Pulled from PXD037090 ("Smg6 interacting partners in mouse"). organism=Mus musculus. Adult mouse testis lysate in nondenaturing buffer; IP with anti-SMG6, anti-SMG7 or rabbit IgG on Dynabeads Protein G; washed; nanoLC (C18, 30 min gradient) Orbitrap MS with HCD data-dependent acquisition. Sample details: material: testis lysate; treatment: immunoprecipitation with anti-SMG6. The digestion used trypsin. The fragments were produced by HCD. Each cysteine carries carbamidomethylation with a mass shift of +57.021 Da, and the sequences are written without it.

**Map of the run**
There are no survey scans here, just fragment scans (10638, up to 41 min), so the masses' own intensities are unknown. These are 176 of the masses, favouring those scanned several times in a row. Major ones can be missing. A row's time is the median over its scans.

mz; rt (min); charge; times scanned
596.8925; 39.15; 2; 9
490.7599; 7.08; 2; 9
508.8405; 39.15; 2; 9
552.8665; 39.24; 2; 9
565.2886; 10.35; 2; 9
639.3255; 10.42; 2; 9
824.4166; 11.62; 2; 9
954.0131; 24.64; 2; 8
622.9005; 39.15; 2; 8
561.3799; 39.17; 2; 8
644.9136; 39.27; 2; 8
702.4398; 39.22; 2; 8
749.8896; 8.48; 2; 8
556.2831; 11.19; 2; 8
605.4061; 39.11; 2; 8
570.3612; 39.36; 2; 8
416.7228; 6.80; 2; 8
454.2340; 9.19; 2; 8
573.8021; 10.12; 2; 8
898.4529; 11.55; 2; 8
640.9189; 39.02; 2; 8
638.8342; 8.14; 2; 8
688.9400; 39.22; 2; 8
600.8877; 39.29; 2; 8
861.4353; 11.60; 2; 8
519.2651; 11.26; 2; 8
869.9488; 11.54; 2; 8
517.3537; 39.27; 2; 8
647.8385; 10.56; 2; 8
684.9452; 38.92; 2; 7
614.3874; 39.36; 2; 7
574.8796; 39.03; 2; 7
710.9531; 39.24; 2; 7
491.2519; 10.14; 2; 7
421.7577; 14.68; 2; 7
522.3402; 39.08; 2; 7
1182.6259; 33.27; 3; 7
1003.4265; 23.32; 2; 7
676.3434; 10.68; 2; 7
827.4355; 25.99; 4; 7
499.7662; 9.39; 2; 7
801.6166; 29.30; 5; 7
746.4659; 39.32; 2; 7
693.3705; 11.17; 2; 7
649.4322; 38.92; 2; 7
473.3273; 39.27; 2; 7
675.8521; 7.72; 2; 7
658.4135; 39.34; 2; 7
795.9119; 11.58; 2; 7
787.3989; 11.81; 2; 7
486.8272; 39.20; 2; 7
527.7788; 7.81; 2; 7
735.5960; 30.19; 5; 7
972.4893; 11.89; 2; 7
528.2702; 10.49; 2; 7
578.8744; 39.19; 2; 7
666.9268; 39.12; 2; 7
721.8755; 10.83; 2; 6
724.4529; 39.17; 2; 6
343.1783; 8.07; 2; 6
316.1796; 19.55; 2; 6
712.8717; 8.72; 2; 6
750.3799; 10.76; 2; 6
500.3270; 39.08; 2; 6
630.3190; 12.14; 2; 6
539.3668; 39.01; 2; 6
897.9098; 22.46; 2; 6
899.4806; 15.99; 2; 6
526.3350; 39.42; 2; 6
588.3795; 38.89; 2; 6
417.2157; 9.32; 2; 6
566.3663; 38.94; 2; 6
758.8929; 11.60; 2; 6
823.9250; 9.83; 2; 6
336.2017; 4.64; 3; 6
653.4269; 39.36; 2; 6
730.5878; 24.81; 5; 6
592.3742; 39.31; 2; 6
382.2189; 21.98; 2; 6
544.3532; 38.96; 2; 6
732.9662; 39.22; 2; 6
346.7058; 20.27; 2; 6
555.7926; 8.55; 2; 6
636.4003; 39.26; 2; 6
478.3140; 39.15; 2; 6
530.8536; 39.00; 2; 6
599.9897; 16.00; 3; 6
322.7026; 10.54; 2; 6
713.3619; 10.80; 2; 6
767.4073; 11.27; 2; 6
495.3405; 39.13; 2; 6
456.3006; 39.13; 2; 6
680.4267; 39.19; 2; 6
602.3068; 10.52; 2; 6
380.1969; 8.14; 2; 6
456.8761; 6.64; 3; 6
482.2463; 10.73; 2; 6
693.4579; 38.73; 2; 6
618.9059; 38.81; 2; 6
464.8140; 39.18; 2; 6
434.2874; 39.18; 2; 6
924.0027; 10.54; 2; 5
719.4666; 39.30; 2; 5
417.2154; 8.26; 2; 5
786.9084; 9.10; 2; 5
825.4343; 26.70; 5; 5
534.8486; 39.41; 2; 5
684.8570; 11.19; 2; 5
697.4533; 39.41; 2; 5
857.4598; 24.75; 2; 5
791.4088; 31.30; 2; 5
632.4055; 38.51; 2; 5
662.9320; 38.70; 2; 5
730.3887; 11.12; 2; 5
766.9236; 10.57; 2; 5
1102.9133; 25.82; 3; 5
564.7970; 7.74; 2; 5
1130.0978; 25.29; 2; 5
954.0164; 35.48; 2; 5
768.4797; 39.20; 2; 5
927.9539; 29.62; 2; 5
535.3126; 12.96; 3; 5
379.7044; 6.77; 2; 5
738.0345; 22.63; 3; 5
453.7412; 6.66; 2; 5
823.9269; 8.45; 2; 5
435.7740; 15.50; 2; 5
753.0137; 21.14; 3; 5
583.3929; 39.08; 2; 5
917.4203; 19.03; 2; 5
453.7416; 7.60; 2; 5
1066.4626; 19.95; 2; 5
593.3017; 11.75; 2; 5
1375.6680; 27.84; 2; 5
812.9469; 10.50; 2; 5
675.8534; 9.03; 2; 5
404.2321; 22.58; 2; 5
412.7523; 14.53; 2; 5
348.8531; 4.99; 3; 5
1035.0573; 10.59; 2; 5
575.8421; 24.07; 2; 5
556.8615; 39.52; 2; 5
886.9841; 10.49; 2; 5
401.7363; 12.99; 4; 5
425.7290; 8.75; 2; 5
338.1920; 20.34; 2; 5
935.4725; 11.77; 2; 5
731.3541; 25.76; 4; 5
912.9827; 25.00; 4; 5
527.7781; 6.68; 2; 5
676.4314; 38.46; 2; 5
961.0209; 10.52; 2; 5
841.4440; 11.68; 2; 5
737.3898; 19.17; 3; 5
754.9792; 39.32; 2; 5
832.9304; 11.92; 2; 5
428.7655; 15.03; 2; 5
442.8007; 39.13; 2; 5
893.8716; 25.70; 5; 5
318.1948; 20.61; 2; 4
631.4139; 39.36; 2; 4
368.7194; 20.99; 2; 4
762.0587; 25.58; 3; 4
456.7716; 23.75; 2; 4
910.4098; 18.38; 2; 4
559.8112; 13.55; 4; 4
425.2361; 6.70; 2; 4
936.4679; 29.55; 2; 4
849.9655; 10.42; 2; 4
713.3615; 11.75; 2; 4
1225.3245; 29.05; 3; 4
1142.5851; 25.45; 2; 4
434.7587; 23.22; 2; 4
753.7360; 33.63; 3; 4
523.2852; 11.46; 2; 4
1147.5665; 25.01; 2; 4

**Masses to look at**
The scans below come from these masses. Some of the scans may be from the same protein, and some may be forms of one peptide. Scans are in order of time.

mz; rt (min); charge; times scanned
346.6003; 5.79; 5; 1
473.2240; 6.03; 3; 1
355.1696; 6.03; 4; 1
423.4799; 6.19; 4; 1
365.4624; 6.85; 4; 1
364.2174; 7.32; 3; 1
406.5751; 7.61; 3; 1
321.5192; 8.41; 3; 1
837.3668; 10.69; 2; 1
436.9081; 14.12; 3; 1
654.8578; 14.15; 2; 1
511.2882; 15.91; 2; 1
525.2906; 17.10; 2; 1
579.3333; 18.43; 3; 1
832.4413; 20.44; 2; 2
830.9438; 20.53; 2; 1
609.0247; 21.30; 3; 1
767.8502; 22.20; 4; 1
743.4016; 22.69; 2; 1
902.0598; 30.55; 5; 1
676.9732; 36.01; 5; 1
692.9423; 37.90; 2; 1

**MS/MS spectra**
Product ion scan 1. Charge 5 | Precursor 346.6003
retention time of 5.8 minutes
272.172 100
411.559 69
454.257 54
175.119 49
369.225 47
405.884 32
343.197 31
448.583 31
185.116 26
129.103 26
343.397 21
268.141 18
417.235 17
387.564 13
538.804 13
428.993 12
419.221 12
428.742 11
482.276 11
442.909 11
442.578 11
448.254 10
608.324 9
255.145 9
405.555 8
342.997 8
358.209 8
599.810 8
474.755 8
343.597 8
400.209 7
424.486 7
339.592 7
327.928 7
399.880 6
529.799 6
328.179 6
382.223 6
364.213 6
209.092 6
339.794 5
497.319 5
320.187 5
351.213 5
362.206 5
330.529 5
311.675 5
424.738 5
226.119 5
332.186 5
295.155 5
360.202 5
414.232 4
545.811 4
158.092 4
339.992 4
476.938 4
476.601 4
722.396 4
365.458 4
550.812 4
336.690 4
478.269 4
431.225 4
Peaks accounted for:
- y1, 175.119
- y2, 272.172
- y3, 369.225
- y3^2, 185.116
- y4, 497.319
- y9^2, 545.811
- y9^3, 364.213
- y12^3, 482.276
- b3, 382.223
- b5^2, 320.187
- b8^3, 330.529
- b10^3, 411.559
- b11^3, 454.257
- y1-NH3, 158.092
- y2-NH3, 255.145
- y3-H2O, 351.213
- y6-H2O, 722.396
- b2-NH3, 268.141
- b5-NH3^2, 311.675
- b6-NH3^2, 360.202
- b9-NH3^2, 550.812
- b10-NH3^2, 608.324
- precursor-H2O^5, 342.997
- precursor-NH3^5, 343.197
- precursor-NH3^5 13C, 343.397
- precursor-NH3^5 13C2, 343.597
Proposed sequence: QRPTRPPRQDKPPR (high)
Source protein: Protein PRRC2C (Prrc2c, Q3TLH4)

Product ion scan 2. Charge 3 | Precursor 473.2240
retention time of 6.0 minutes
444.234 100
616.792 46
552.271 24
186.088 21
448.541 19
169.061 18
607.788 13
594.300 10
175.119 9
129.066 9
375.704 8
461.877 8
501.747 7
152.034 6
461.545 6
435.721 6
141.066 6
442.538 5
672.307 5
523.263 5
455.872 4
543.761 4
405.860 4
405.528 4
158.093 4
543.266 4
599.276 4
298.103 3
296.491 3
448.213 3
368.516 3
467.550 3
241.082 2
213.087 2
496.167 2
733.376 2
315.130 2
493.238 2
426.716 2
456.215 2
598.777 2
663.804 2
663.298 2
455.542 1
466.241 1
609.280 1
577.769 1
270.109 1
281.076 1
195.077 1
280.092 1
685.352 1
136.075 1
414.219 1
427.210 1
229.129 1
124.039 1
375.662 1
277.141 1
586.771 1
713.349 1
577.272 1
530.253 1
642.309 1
Peaks accounted for:
- y1, 175.119
- y4, 466.241
- y5, 523.263
- y6, 594.300
- y7^2, 375.704
- y8^2, 444.234
- y9^2, 501.747
- y10^2, 552.271
- y10^3, 368.516
- y11^2, 616.792
- b2, 186.088
- b3, 315.130
- y2-NH3, 229.129
- y6-NH3, 577.272
- y7-NH3, 733.376
- y8-NH3^2, 435.721
- y9-NH3^2, 493.238
- y10-H2O^2, 543.266
- y10-NH3^2, 543.761
- y11-H2O^2, 607.788
- y12-NH3^2, 672.307
- b2-NH3, 169.061
- b3-NH3, 298.103
- a2, 158.093
- precursor-NH3^3, 467.550
- int(AG), 129.066
- Y immonium, 136.075
Proposed sequence: GQETDHRAGGYAR (high)
Source protein: Telomerase-binding protein EST1A (Smg6, P61406)

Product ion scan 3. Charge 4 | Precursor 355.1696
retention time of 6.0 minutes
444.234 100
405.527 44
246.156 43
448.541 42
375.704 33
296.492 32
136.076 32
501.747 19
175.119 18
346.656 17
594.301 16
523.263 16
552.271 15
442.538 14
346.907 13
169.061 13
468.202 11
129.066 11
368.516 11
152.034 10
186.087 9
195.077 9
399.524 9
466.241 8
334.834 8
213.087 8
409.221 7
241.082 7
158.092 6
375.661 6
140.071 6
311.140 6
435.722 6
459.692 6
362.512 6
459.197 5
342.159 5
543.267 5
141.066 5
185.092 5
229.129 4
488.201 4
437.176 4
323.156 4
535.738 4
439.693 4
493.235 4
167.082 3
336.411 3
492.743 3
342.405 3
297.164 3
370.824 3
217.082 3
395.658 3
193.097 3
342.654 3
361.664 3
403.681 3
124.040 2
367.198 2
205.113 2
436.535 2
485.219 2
Same neutral mass as scan 2, at another charge and at about the same time. The peaks in common include that scan's y4, y5, y6, y7^2, y8^2, y9^2, y10^2 and y10^3.
Peaks accounted for:
- y1, 175.119
- y2, 246.156
- y3, 409.221
- y3^2, 205.113
- y4, 466.241
- y5, 523.263
- y6, 594.301
- y7^2, 375.704
- y8^2, 444.234
- y8^3, 296.492
- y9^2, 501.747
- y9^3, 334.834
- y10^2, 552.271
- y10^3, 368.516
- b2, 186.087
- y2-NH3, 229.129
- y8-NH3^2, 435.722
- y9-H2O^2, 492.743
- y9-NH3^2, 493.235
- y10-H2O^2, 543.267
- b2-NH3, 169.061
- b7-H2O^2, 403.681
- b8-NH3^2, 439.693
- b9-NH3^2, 468.202
- a2, 158.092
- int(AG), 129.066
- int(TD), 217.082
- Y immonium, 136.076
Proposed sequence: GQETDHRAGGYAR (high)
Source protein: Telomerase-binding protein EST1A (Smg6, P61406)

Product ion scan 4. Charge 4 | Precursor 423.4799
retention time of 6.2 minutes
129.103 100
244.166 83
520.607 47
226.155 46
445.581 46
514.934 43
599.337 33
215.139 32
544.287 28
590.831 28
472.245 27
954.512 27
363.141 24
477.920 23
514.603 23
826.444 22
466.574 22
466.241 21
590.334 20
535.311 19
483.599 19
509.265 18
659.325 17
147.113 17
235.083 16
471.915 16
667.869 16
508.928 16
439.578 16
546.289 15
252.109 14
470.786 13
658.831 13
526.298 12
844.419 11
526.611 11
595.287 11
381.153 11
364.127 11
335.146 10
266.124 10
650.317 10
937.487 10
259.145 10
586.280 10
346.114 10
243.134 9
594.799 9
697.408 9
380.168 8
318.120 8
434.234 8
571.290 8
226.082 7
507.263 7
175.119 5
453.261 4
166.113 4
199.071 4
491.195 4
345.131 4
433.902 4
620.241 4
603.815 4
Peaks accounted for:
- y1, 147.113
- y2, 244.166
- y8^2, 470.786
- y9^2, 535.311
- y10^2, 599.337
- y11^2, 667.869
- y11^3, 445.581
- y12^3, 483.599
- y13^3, 526.611
- b2, 243.134
- y1-H2O, 129.103
- y2-H2O, 226.155
- y9-H2O^2, 526.298
- y10-H2O^2, 590.334
- y10-NH3^2, 590.831
- a2, 215.139
- int(ENH-H2O), 363.141
- int(NHQ), 380.168
- int(ENH), 381.153
Proposed sequence: LENHQENLRGQKPK (high)
Source protein: Cell growth-regulating nucleolar protein (Lyar, Q08288)

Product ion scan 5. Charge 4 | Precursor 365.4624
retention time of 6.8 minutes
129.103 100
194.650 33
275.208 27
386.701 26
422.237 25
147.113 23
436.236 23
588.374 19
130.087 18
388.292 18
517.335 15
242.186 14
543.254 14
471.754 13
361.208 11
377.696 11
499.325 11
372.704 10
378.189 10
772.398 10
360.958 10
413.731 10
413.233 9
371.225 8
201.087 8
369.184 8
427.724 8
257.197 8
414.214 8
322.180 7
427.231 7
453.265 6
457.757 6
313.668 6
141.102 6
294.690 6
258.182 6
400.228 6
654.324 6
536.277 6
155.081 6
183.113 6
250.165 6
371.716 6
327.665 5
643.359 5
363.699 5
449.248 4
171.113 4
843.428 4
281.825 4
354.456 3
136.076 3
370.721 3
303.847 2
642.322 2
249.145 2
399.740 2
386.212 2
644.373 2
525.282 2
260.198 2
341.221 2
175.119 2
Peaks accounted for: none made
Proposed sequence: unidentified

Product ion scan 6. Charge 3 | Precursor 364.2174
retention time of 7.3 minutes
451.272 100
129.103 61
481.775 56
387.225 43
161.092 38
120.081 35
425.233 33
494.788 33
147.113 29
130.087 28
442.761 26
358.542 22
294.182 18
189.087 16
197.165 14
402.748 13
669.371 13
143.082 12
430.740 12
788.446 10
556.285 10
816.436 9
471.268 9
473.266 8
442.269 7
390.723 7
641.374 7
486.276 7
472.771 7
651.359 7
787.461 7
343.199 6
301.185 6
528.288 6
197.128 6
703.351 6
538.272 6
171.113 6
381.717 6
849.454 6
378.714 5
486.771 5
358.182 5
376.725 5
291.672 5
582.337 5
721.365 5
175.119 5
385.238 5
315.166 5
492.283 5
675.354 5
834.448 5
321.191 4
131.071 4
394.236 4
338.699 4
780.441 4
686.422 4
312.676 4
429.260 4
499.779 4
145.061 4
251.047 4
Peaks accounted for:
- y1, 147.113
- y2, 294.182
- y4, 492.283
- y6^2, 381.717
- y7, 849.454
- y7^2, 425.233
- y8^2, 481.775
- b8^2, 472.771
- y1-H2O, 129.103
- y1-NH3, 130.087
- y8-NH3^2, 473.266
- b5-NH3, 582.337
- b5-NH3^2, 291.672
- b7-NH3, 780.441
- b7-NH3^2, 390.723
- precursor-NH3^3, 358.542
- int(SRN), 358.182
- int(ISRN), 471.268
- F immonium, 120.081
Proposed sequence: KISRNPTFK (high)
Source protein: Cell growth-regulating nucleolar protein (Lyar, Q08288)

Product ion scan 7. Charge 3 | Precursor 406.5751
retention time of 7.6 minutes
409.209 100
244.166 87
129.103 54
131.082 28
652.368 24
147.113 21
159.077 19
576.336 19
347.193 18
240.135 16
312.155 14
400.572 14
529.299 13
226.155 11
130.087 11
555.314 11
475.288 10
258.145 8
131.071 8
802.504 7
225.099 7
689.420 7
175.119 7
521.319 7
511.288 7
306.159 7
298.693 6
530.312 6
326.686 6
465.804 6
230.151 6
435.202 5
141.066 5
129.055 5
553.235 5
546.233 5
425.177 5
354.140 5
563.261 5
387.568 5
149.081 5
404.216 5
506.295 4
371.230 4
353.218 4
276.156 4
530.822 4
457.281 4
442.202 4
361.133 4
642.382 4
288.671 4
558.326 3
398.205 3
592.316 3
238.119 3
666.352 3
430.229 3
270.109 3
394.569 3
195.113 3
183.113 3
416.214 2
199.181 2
Peaks accounted for:
- y1, 147.113
- y2, 276.156
- y3, 347.193
- y4, 475.288
- y5, 576.336
- y5^2, 288.671
- y6, 689.420
- y7, 802.504
- y8^2, 465.804
- y10^3, 387.568
- b2, 159.077
- b4, 416.214
- b5, 529.299
- b6, 642.382
- y1-H2O, 129.103
- y1-NH3, 130.087
- y2-H2O, 258.145
- y4-H2O, 457.281
- y5-H2O, 558.326
- y9-H2O^2, 521.319
- b2-H2O, 141.066
- b3-H2O, 270.109
- b4-H2O, 398.205
- b5-H2O, 511.288
- a2, 131.082
- precursor-H2O^3, 400.572
- int(EKL-H2O), 353.218
- int(EKL), 371.230
- int(TKAE), 430.229
Proposed sequence: GTEKLITKAEK (high)
Source protein: La-related protein 7 (Larp7, Q05CL8)

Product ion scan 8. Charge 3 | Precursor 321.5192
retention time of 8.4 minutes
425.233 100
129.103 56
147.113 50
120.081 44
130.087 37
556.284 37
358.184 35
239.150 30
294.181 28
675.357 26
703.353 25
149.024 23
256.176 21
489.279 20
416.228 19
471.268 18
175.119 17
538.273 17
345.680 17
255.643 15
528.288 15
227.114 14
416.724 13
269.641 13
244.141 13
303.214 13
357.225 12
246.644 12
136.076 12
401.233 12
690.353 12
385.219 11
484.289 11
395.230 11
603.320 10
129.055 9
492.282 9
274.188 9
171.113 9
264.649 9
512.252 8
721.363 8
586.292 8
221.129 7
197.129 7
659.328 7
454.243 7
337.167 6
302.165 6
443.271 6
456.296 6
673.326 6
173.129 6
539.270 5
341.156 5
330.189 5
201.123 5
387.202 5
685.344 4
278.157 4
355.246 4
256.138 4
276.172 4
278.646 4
Compared with scan 6, the neutral mass is about 128.09 Da lighter. Recurring here: that scan's y1, y2, y4 and y7^2.
Peaks accounted for:
- y1, 147.113
- y2, 294.181
- y3, 395.230
- y4, 492.282
- y4^2, 246.644
- y7^2, 425.233
- b2, 201.123
- b3, 357.225
- b4, 471.268
- y1-H2O, 129.103
- y1-NH3, 130.087
- y2-H2O, 276.172
- y7-H2O^2, 416.228
- y7-NH3^2, 416.724
- b4-NH3, 454.243
- a2, 173.129
- a4, 443.271
- int(SRN), 358.184
- F immonium, 120.081
Proposed sequence: ISRNPTFK (high)
Source protein: Cell growth-regulating nucleolar protein (Lyar, Q08288)

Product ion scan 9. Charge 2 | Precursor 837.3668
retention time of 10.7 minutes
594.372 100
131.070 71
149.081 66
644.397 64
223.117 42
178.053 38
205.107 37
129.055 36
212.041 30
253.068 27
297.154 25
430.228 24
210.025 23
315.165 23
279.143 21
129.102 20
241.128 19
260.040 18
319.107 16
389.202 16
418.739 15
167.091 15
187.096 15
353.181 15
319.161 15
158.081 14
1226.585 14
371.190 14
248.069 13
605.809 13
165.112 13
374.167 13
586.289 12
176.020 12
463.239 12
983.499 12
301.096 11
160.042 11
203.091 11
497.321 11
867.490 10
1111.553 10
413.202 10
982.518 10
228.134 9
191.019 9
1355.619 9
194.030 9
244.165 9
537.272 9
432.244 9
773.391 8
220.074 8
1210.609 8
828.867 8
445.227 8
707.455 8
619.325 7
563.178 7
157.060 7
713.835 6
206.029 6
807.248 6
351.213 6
Peaks accounted for:
- y2, 244.165
- y4, 497.321
- y5, 594.372
- y6, 707.455
- y7, 867.490
- y8, 982.518
- y9, 1111.553
- y10, 1226.585
- y11, 1355.619
- y12^2, 713.835
- b2, 248.069
- b3, 319.107
- b5, 563.178
- b7, 807.248
- y1-H2O, 129.102
- b3-H2O, 301.096
- a2, 220.074
- precursor-NH3^2, 828.867
- int(PPR), 351.213
Proposed sequence: CSAEDEDCLPPRPK (high)
Source protein: La-related protein 7 (Larp7, Q05CL8)

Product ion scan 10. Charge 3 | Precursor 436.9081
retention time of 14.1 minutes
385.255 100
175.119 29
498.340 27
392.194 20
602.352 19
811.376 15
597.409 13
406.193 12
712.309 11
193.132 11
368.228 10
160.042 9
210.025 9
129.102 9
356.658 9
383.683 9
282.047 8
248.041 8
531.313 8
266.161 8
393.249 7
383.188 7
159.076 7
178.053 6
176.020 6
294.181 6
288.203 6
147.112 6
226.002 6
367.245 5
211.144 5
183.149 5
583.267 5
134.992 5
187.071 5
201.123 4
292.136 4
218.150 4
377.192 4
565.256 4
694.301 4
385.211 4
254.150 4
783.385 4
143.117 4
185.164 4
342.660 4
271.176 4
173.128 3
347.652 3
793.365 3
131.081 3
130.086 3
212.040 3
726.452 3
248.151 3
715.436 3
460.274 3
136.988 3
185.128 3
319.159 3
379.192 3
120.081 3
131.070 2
Peaks accounted for:
- y1, 175.119
- y2, 288.203
- y3, 385.255
- y3^2, 193.132
- y4, 498.340
- y5, 597.409
- y6, 726.452
- b2, 266.161
- b5, 583.267
- b5^2, 292.136
- b6, 712.309
- b6^2, 356.658
- b7, 811.376
- b7^2, 406.193
- y2-NH3, 271.176
- y3-H2O, 367.245
- y3-NH3, 368.228
- b2-H2O, 248.151
- b3-H2O, 379.192
- b5-H2O, 565.256
- b6-H2O, 694.301
- b6-H2O^2, 347.652
- b7-H2O, 793.365
- a7, 783.385
- int(GE-CO), 159.076
- int(IP-CO), 183.149
- int(GE), 187.071
- int(IP), 211.144
Proposed sequence: HKMGEEVIPLR (high)
Source protein: La-related protein 7 (Larp7, Q05CL8)

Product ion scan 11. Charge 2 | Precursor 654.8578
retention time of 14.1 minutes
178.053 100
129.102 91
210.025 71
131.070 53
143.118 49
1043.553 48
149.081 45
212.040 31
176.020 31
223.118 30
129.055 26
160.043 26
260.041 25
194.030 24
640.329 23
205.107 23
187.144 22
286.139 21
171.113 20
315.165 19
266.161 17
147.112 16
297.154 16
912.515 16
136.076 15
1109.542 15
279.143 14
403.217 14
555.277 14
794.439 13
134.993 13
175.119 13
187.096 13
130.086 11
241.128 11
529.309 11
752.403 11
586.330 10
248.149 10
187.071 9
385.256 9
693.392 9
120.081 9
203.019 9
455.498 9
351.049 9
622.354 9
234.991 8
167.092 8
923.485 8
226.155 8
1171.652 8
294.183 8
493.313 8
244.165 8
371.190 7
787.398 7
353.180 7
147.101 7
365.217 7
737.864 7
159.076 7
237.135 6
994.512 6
The same neutral mass as scan 10, at another charge and at about the same time. Recurring here: that scan's b2, y1 and y3.
Peaks accounted for:
- y1, 175.119
- y3, 385.256
- y8, 912.515
- y9, 1043.553
- y10, 1171.652
- y10^2, 586.330
- b2, 266.161
- b2-H2O, 248.149
Proposed sequence: HKMGEEVIPLR (fairly high)
Source protein: La-related protein 7 (Larp7, Q05CL8)

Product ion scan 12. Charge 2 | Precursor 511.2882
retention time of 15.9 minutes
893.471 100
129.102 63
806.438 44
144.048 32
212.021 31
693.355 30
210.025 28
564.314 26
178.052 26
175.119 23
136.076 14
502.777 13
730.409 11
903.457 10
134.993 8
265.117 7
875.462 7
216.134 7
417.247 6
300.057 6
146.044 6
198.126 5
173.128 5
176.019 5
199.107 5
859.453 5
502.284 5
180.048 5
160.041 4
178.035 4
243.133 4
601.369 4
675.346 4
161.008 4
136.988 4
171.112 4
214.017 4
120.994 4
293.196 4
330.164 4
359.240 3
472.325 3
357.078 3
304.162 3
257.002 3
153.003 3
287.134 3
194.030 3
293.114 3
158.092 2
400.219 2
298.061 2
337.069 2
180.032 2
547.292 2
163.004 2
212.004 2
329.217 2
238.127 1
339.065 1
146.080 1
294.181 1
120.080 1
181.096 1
Peaks accounted for:
- y1, 175.119
- y2, 304.162
- y3, 417.247
- y4, 564.314
- y5, 693.355
- y6, 806.438
- y7, 893.471
- b2, 216.134
- b3, 329.217
- y1-NH3, 158.092
- y2-NH3, 287.134
- y3-NH3, 400.219
- y4-NH3, 547.292
- y5-H2O, 675.346
- y7-H2O, 875.462
- b2-H2O, 198.126
- b2-NH3, 199.107
- precursor-H2O^2, 502.284
- precursor-NH3^2, 502.777
- int(IE), 243.133
- int(SIE), 330.164
- F immonium, 120.080
Proposed sequence: KSIEFLER (high)
Source protein: Telomerase-binding protein EST1A (Smg6, P61406)

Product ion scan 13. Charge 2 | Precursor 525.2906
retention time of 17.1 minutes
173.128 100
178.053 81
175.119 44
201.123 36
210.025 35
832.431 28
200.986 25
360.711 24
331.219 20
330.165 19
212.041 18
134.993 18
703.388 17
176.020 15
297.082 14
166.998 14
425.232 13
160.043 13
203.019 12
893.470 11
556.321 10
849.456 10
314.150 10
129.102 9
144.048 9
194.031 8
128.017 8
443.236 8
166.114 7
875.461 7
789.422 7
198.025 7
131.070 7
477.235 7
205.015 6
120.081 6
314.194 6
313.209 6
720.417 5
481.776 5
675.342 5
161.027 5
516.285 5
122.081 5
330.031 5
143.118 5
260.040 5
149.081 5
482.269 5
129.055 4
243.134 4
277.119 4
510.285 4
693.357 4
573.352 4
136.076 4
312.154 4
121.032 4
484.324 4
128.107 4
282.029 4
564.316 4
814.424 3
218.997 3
Peaks accounted for:
- y1, 175.119
- y2, 331.219
- y4, 573.352
- y5, 720.417
- y5^2, 360.711
- y6, 849.456
- y6^2, 425.232
- y7^2, 481.776
- b2, 201.123
- b3, 330.165
- b4, 477.235
- b7, 875.461
- y2-H2O, 313.209
- y2-NH3, 314.194
- y3-NH3, 443.236
- y4-NH3, 556.321
- y5-NH3, 703.388
- y6-NH3, 832.431
- b3-H2O, 312.154
- a2, 173.128
- precursor-H2O^2, 516.285
- int(IE), 243.134
- int(EF), 277.119
- F immonium, 120.081
Proposed sequence: SIEFLERR (high)
Source protein: Telomerase-binding protein EST1A (Smg6, P61406)

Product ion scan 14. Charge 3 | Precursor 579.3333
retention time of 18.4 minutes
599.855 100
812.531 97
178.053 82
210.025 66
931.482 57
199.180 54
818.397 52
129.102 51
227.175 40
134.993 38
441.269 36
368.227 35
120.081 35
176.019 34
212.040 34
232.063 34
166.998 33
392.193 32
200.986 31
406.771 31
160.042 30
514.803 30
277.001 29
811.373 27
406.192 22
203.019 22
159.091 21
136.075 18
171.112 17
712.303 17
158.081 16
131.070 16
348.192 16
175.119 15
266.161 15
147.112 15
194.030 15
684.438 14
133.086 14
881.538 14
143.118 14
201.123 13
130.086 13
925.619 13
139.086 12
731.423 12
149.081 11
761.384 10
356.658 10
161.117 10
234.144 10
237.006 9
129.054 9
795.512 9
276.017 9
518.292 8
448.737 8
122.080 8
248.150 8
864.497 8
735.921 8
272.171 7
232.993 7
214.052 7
Against scan 10, this peptide measures about 427.28 Da heavier. The peaks in common include scan 10's b2, b6, b6^2, b7 and b7^2. Shifted by that mass, divided by the ion's charge: scan 10's y3 to 812.531 (y7 here), y3^2 to 406.771 (y7^2 here), y4 to 925.619 (y8 here).
Peaks accounted for:
- y1, 147.112
- y2, 234.144
- y7, 812.531
- y7^2, 406.771
- y8, 925.619
- y13^2, 735.921
- b2, 266.161
- b6, 712.303
- b6^2, 356.658
- b7, 811.373
- b7^2, 406.192
- y1-H2O, 129.102
- y1-NH3, 130.086
- y7-NH3, 795.512
- b2-H2O, 248.150
Proposed sequence: HKMGEEVIPLRVLSK (fairly high)
Source protein: La-related protein 7 (Larp7, Q05CL8)

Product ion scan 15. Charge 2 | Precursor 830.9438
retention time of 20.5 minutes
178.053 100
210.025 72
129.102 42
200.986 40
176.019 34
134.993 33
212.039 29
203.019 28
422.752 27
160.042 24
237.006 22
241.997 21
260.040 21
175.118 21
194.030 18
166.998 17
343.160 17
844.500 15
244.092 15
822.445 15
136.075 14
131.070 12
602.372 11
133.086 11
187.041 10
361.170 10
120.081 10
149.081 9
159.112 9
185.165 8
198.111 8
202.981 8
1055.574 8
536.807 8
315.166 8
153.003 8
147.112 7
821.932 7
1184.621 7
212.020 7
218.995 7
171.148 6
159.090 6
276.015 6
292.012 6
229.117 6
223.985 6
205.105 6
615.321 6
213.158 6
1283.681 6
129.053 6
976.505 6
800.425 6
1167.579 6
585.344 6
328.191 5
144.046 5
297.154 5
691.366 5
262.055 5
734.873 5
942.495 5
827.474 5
Peaks accounted for:
- y1, 175.118
- y5, 602.372
- y7, 844.500
- y7^2, 422.752
- y9^2, 536.807
- b4, 361.170
- y5-NH3, 585.344
- y7-NH3, 827.474
- y8-NH3, 942.495
- y9-NH3, 1055.574
- y10-NH3, 1184.621
- y11-NH3, 1283.681
- b3-H2O, 244.092
- b4-H2O, 343.160
- precursor-H2O^2, 821.932
Proposed sequence: SSSVVELDLEGTRIR (fairly high)
Source protein: La-related protein 7 (Larp7, Q05CL8)

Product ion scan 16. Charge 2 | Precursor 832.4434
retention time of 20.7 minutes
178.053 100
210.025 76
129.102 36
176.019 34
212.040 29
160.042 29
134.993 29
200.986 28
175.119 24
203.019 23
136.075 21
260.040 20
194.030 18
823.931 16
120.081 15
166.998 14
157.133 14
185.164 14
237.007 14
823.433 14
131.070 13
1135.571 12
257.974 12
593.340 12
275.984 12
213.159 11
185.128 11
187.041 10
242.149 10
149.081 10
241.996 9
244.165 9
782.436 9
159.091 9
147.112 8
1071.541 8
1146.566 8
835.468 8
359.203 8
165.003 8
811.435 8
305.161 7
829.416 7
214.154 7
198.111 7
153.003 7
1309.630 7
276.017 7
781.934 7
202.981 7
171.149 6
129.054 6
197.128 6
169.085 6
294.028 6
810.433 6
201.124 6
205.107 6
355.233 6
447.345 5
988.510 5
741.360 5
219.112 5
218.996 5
Peaks accounted for:
- y1, 175.119
- y5, 593.340
- y7, 835.468
- y10, 1135.571
- b2, 185.128
- b8, 829.416
- b10, 1071.541
- y2-NH3, 305.161
- a2, 157.133
- precursor-H2O^2, 823.433
- precursor-NH3^2, 823.931
- F immonium, 120.081
Proposed sequence: ALTSRGNELESIAFR (fairly high)
Source protein: Telomerase-binding protein EST1A (Smg6, P61406)

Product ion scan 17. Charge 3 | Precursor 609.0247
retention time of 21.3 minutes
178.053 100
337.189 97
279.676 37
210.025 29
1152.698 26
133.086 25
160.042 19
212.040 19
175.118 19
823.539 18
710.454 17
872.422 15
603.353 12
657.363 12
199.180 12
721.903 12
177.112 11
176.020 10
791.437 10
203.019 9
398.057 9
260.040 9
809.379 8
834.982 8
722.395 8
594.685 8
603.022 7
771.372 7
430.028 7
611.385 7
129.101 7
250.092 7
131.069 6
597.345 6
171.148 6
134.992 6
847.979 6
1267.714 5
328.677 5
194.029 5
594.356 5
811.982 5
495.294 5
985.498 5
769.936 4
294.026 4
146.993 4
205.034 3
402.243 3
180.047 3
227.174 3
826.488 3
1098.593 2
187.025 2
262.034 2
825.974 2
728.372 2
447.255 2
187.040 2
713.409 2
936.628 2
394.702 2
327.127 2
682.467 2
Peaks accounted for:
- y1, 175.118
- y3, 402.243
- y4^2, 279.676
- y5^2, 337.189
- y6^2, 394.702
- y12^2, 721.903
- b2, 227.174
- b5, 611.385
- b6, 710.454
- b7, 823.539
- b8, 936.628
- b10, 1152.698
- b11, 1267.714
- b14^2, 825.974
- y5-NH3^2, 328.677
- y6-NH3, 771.372
- y7-NH3, 872.422
- y8-NH3, 985.498
- y9-NH3, 1098.593
- y13-NH3^2, 791.437
- y14-NH3^2, 847.979
- b4-NH3, 495.294
- b5-NH3, 594.356
- a2, 199.180
- precursor-H2O^3, 603.022
- precursor-NH3^3, 603.353
Proposed sequence: LLREVVLLTDDRNLR (high)
Source protein: Telomerase-binding protein EST1A (Smg6, P61406)

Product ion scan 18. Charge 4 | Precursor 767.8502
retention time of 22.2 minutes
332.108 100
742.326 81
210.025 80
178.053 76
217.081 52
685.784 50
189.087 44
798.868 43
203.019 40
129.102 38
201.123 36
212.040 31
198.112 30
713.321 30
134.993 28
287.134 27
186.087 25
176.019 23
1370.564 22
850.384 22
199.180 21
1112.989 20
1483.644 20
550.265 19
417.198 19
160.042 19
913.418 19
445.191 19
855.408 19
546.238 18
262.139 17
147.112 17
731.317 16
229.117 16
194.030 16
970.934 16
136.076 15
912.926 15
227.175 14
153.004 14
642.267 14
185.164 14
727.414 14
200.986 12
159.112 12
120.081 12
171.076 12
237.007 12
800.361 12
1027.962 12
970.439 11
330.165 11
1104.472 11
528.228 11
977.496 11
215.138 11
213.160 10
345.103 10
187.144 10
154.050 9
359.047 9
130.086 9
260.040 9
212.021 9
Peaks accounted for:
- y1, 147.112
- y2, 262.139
- y4, 550.265
- y5, 713.321
- y6, 850.384
- y9^2, 642.267
- y10, 1370.564
- y10^2, 685.784
- y11, 1483.644
- y11^2, 742.326
- y12^2, 798.868
- y13^2, 855.408
- y14^2, 912.926
- y15^2, 970.439
- y18^2, 1112.989
- b2, 217.081
- b3, 332.108
- b4, 445.191
- b5, 546.238
- b7, 731.317
- y1-H2O, 129.102
- y1-NH3, 130.086
- y18-NH3^2, 1104.472
- b5-H2O, 528.228
- a2, 189.087
- a4, 417.198
- int(GQ), 186.087
- int(IT-CO), 187.144
- int(LI-CO), 199.180
- int(LS), 201.123
- int(IT), 215.138
- int(LI), 227.175
- int(DI), 229.117
- int(TGQ), 287.134
- int(DIT), 330.165
- int(NDD), 345.103
- Y immonium, 136.076
- y15^2 13C, 970.934
Proposed sequence: SEDITGQLGNNDDLILSCCLHYCKDK (high)
Source protein: Telomerase-binding protein EST1A (Smg6, P61406)

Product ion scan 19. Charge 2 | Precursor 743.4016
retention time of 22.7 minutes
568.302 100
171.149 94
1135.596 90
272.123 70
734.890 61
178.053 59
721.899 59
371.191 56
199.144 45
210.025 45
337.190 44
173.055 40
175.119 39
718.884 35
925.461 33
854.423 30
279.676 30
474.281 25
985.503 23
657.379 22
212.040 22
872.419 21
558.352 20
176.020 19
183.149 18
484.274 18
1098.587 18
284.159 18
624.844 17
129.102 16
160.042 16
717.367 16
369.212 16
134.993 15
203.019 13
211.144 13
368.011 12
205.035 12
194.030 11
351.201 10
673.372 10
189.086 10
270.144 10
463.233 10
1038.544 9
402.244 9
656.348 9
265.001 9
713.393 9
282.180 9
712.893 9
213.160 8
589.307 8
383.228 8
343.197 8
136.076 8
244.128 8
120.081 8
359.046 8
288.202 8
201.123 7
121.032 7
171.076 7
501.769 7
Against scan 17, this peptide measures about 339.26 Da lighter. Recurring here: scan 17's y1 and y3. Moved by the same mass, divided by the ion's charge: scan 17's b5 to 272.123 (b2 here), b6 to 371.191 (b3 here), b7 to 484.274 (b4 here), b14^2 to 656.348 (b11^2 here).
Peaks accounted for:
- y1, 175.119
- y2, 288.202
- y3, 402.244
- y5, 673.372
- y8^2, 501.769
- y11^2, 657.379
- b1, 173.055
- b2, 272.123
- b3, 371.191
- b4, 484.274
- b11^2, 656.348
- y7-NH3, 872.419
- y8-NH3, 985.503
- y9-NH3, 1098.587
- a2, 244.128
- a3, 343.197
- precursor-NH3^2, 734.890
Proposed sequence: (carb)-EVVLLTDDRNLR (fairly high)
Source protein: Telomerase-binding protein EST1A (Smg6, P61406)

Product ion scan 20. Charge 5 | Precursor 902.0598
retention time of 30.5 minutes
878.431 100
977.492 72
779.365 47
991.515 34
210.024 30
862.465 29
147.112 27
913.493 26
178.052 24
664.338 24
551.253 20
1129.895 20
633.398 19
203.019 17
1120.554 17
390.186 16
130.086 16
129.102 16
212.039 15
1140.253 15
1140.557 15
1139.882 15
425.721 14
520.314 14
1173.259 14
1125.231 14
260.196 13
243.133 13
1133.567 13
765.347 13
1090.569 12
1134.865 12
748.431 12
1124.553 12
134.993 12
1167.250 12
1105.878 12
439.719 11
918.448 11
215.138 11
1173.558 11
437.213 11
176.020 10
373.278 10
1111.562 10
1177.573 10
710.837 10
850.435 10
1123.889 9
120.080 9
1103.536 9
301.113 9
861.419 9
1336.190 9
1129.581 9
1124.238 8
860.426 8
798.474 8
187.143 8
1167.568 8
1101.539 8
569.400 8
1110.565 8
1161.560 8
Peaks accounted for:
- y1, 147.112
- y2, 260.196
- y3, 373.278
- y3^2, 187.143
- y15^2, 861.419
- y29^3, 1110.565
- y30^3, 1129.581
- b4, 437.213
- b5, 551.253
- b6, 664.338
- b7, 779.365
- b7^2, 390.186
- b8, 878.431
- b8^2, 439.719
- b9, 991.515
- b10, 1120.554
- b11, 1177.573
- b13^2, 710.837
- y1-H2O, 129.102
- y1-NH3, 130.086
- b8-H2O, 860.426
- b10-NH3, 1103.536
- a8, 850.435
- int(IT), 215.138
- int(LE), 243.133
- int(EGN), 301.113
- F immonium, 120.080
Proposed sequence: LGEHNIDVLEGNEQFINAAKIITHQNFNGNTLDNDIMLIK (low)

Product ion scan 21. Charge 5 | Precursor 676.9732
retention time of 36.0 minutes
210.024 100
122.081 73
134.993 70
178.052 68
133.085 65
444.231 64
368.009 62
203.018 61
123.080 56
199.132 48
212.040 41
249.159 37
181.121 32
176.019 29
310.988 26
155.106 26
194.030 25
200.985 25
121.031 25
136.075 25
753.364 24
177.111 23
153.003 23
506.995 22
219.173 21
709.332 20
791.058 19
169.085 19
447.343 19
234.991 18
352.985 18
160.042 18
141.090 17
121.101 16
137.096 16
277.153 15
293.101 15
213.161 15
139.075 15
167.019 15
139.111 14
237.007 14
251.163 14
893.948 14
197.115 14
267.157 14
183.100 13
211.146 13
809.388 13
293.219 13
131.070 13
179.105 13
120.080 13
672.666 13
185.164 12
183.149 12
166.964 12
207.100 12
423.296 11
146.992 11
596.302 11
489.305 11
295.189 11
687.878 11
Peaks accounted for:
- y8^2, 444.231
- y13^2, 709.332
- y17^2, 893.948
- y17^3, 596.302
- y21^3, 753.364
- y22^3, 791.058
- b2, 277.153
- b4, 489.305
- a2, 249.159
- Y immonium, 136.075
Proposed sequence: YILVVPLIVINELDGLAKGQETDHRAGGYAR (low)
Source protein: Telomerase-binding protein EST1A (Smg6, P61406), if the peptide is right

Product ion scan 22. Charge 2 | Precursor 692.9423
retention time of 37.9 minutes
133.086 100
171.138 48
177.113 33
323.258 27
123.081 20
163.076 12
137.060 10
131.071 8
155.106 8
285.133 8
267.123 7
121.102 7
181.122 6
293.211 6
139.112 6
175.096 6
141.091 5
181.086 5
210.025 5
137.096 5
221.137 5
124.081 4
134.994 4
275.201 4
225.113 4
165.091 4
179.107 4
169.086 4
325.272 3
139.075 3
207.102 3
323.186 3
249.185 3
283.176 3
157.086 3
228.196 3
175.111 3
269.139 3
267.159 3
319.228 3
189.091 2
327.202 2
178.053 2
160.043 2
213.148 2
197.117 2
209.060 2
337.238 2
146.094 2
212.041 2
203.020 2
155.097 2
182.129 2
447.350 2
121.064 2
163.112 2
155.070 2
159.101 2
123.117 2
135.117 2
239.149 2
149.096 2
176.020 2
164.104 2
Peaks accounted for: none made
Proposed sequence: no confident match

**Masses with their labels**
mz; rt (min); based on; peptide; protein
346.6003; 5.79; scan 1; QRPTRPPRQDKPPR; Prrc2c
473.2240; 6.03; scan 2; GQETDHRAGGYAR; Smg6
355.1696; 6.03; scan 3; GQETDHRAGGYAR; Smg6
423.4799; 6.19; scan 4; LENHQENLRGQKPK; Lyar
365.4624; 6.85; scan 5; unassigned; -
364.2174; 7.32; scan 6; KISRNPTFK; Lyar
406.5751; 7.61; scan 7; GTEKLITKAEK; Larp7
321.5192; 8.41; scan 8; ISRNPTFK; Lyar
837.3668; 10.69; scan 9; CSAEDEDCLPPRPK; Larp7
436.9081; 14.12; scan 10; HKMGEEVIPLR; Larp7
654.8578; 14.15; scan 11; HKMGEEVIPLR; Larp7
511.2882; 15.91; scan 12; KSIEFLER; Smg6
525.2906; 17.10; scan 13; SIEFLERR; Smg6
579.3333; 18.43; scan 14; HKMGEEVIPLRVLSK; Larp7
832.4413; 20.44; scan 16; ALTSRGNELESIAFR; Smg6
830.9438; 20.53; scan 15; SSSVVELDLEGTRIR; Larp7
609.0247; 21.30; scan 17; LLREVVLLTDDRNLR; Smg6
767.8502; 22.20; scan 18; SEDITGQLGNNDDLILSCCLHYCKDK; Smg6
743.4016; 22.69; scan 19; (carb)-EVVLLTDDRNLR; Smg6
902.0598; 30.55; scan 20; LGEHNIDVLEGNEQFINAAKIITHQNFNGNTLDNDIMLIK (only a guess); -
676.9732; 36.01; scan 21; YILVVPLIVINELDGLAKGQETDHRAGGYAR (uncertain); Smg6, if the peptide is right
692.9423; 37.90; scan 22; unassigned; -

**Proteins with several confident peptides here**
- Scans 2, 3, 12, 13, 16, 17, 18 and 19: 7 peptides of Telomerase-binding protein EST1A (Smg6, P61406). These scans cover residues 1288-1300, 1308-1316, 1326-1366 and 1381-1395 of its 1418 residues. Scan 21 may belong here too.
- Scans 4, 6 and 8: 3 peptides of Cell growth-regulating nucleolar protein (Lyar, Q08288). These scans cover residues 205-218 and 370-378 of its 388 residues.
- Scans 7, 9, 10, 11, 14 and 15: 5 peptides of La-related protein 7 (Larp7, Q05CL8). These scans cover residues 90-104, 293-306, 363-377 and 541-551 of its 570 residues.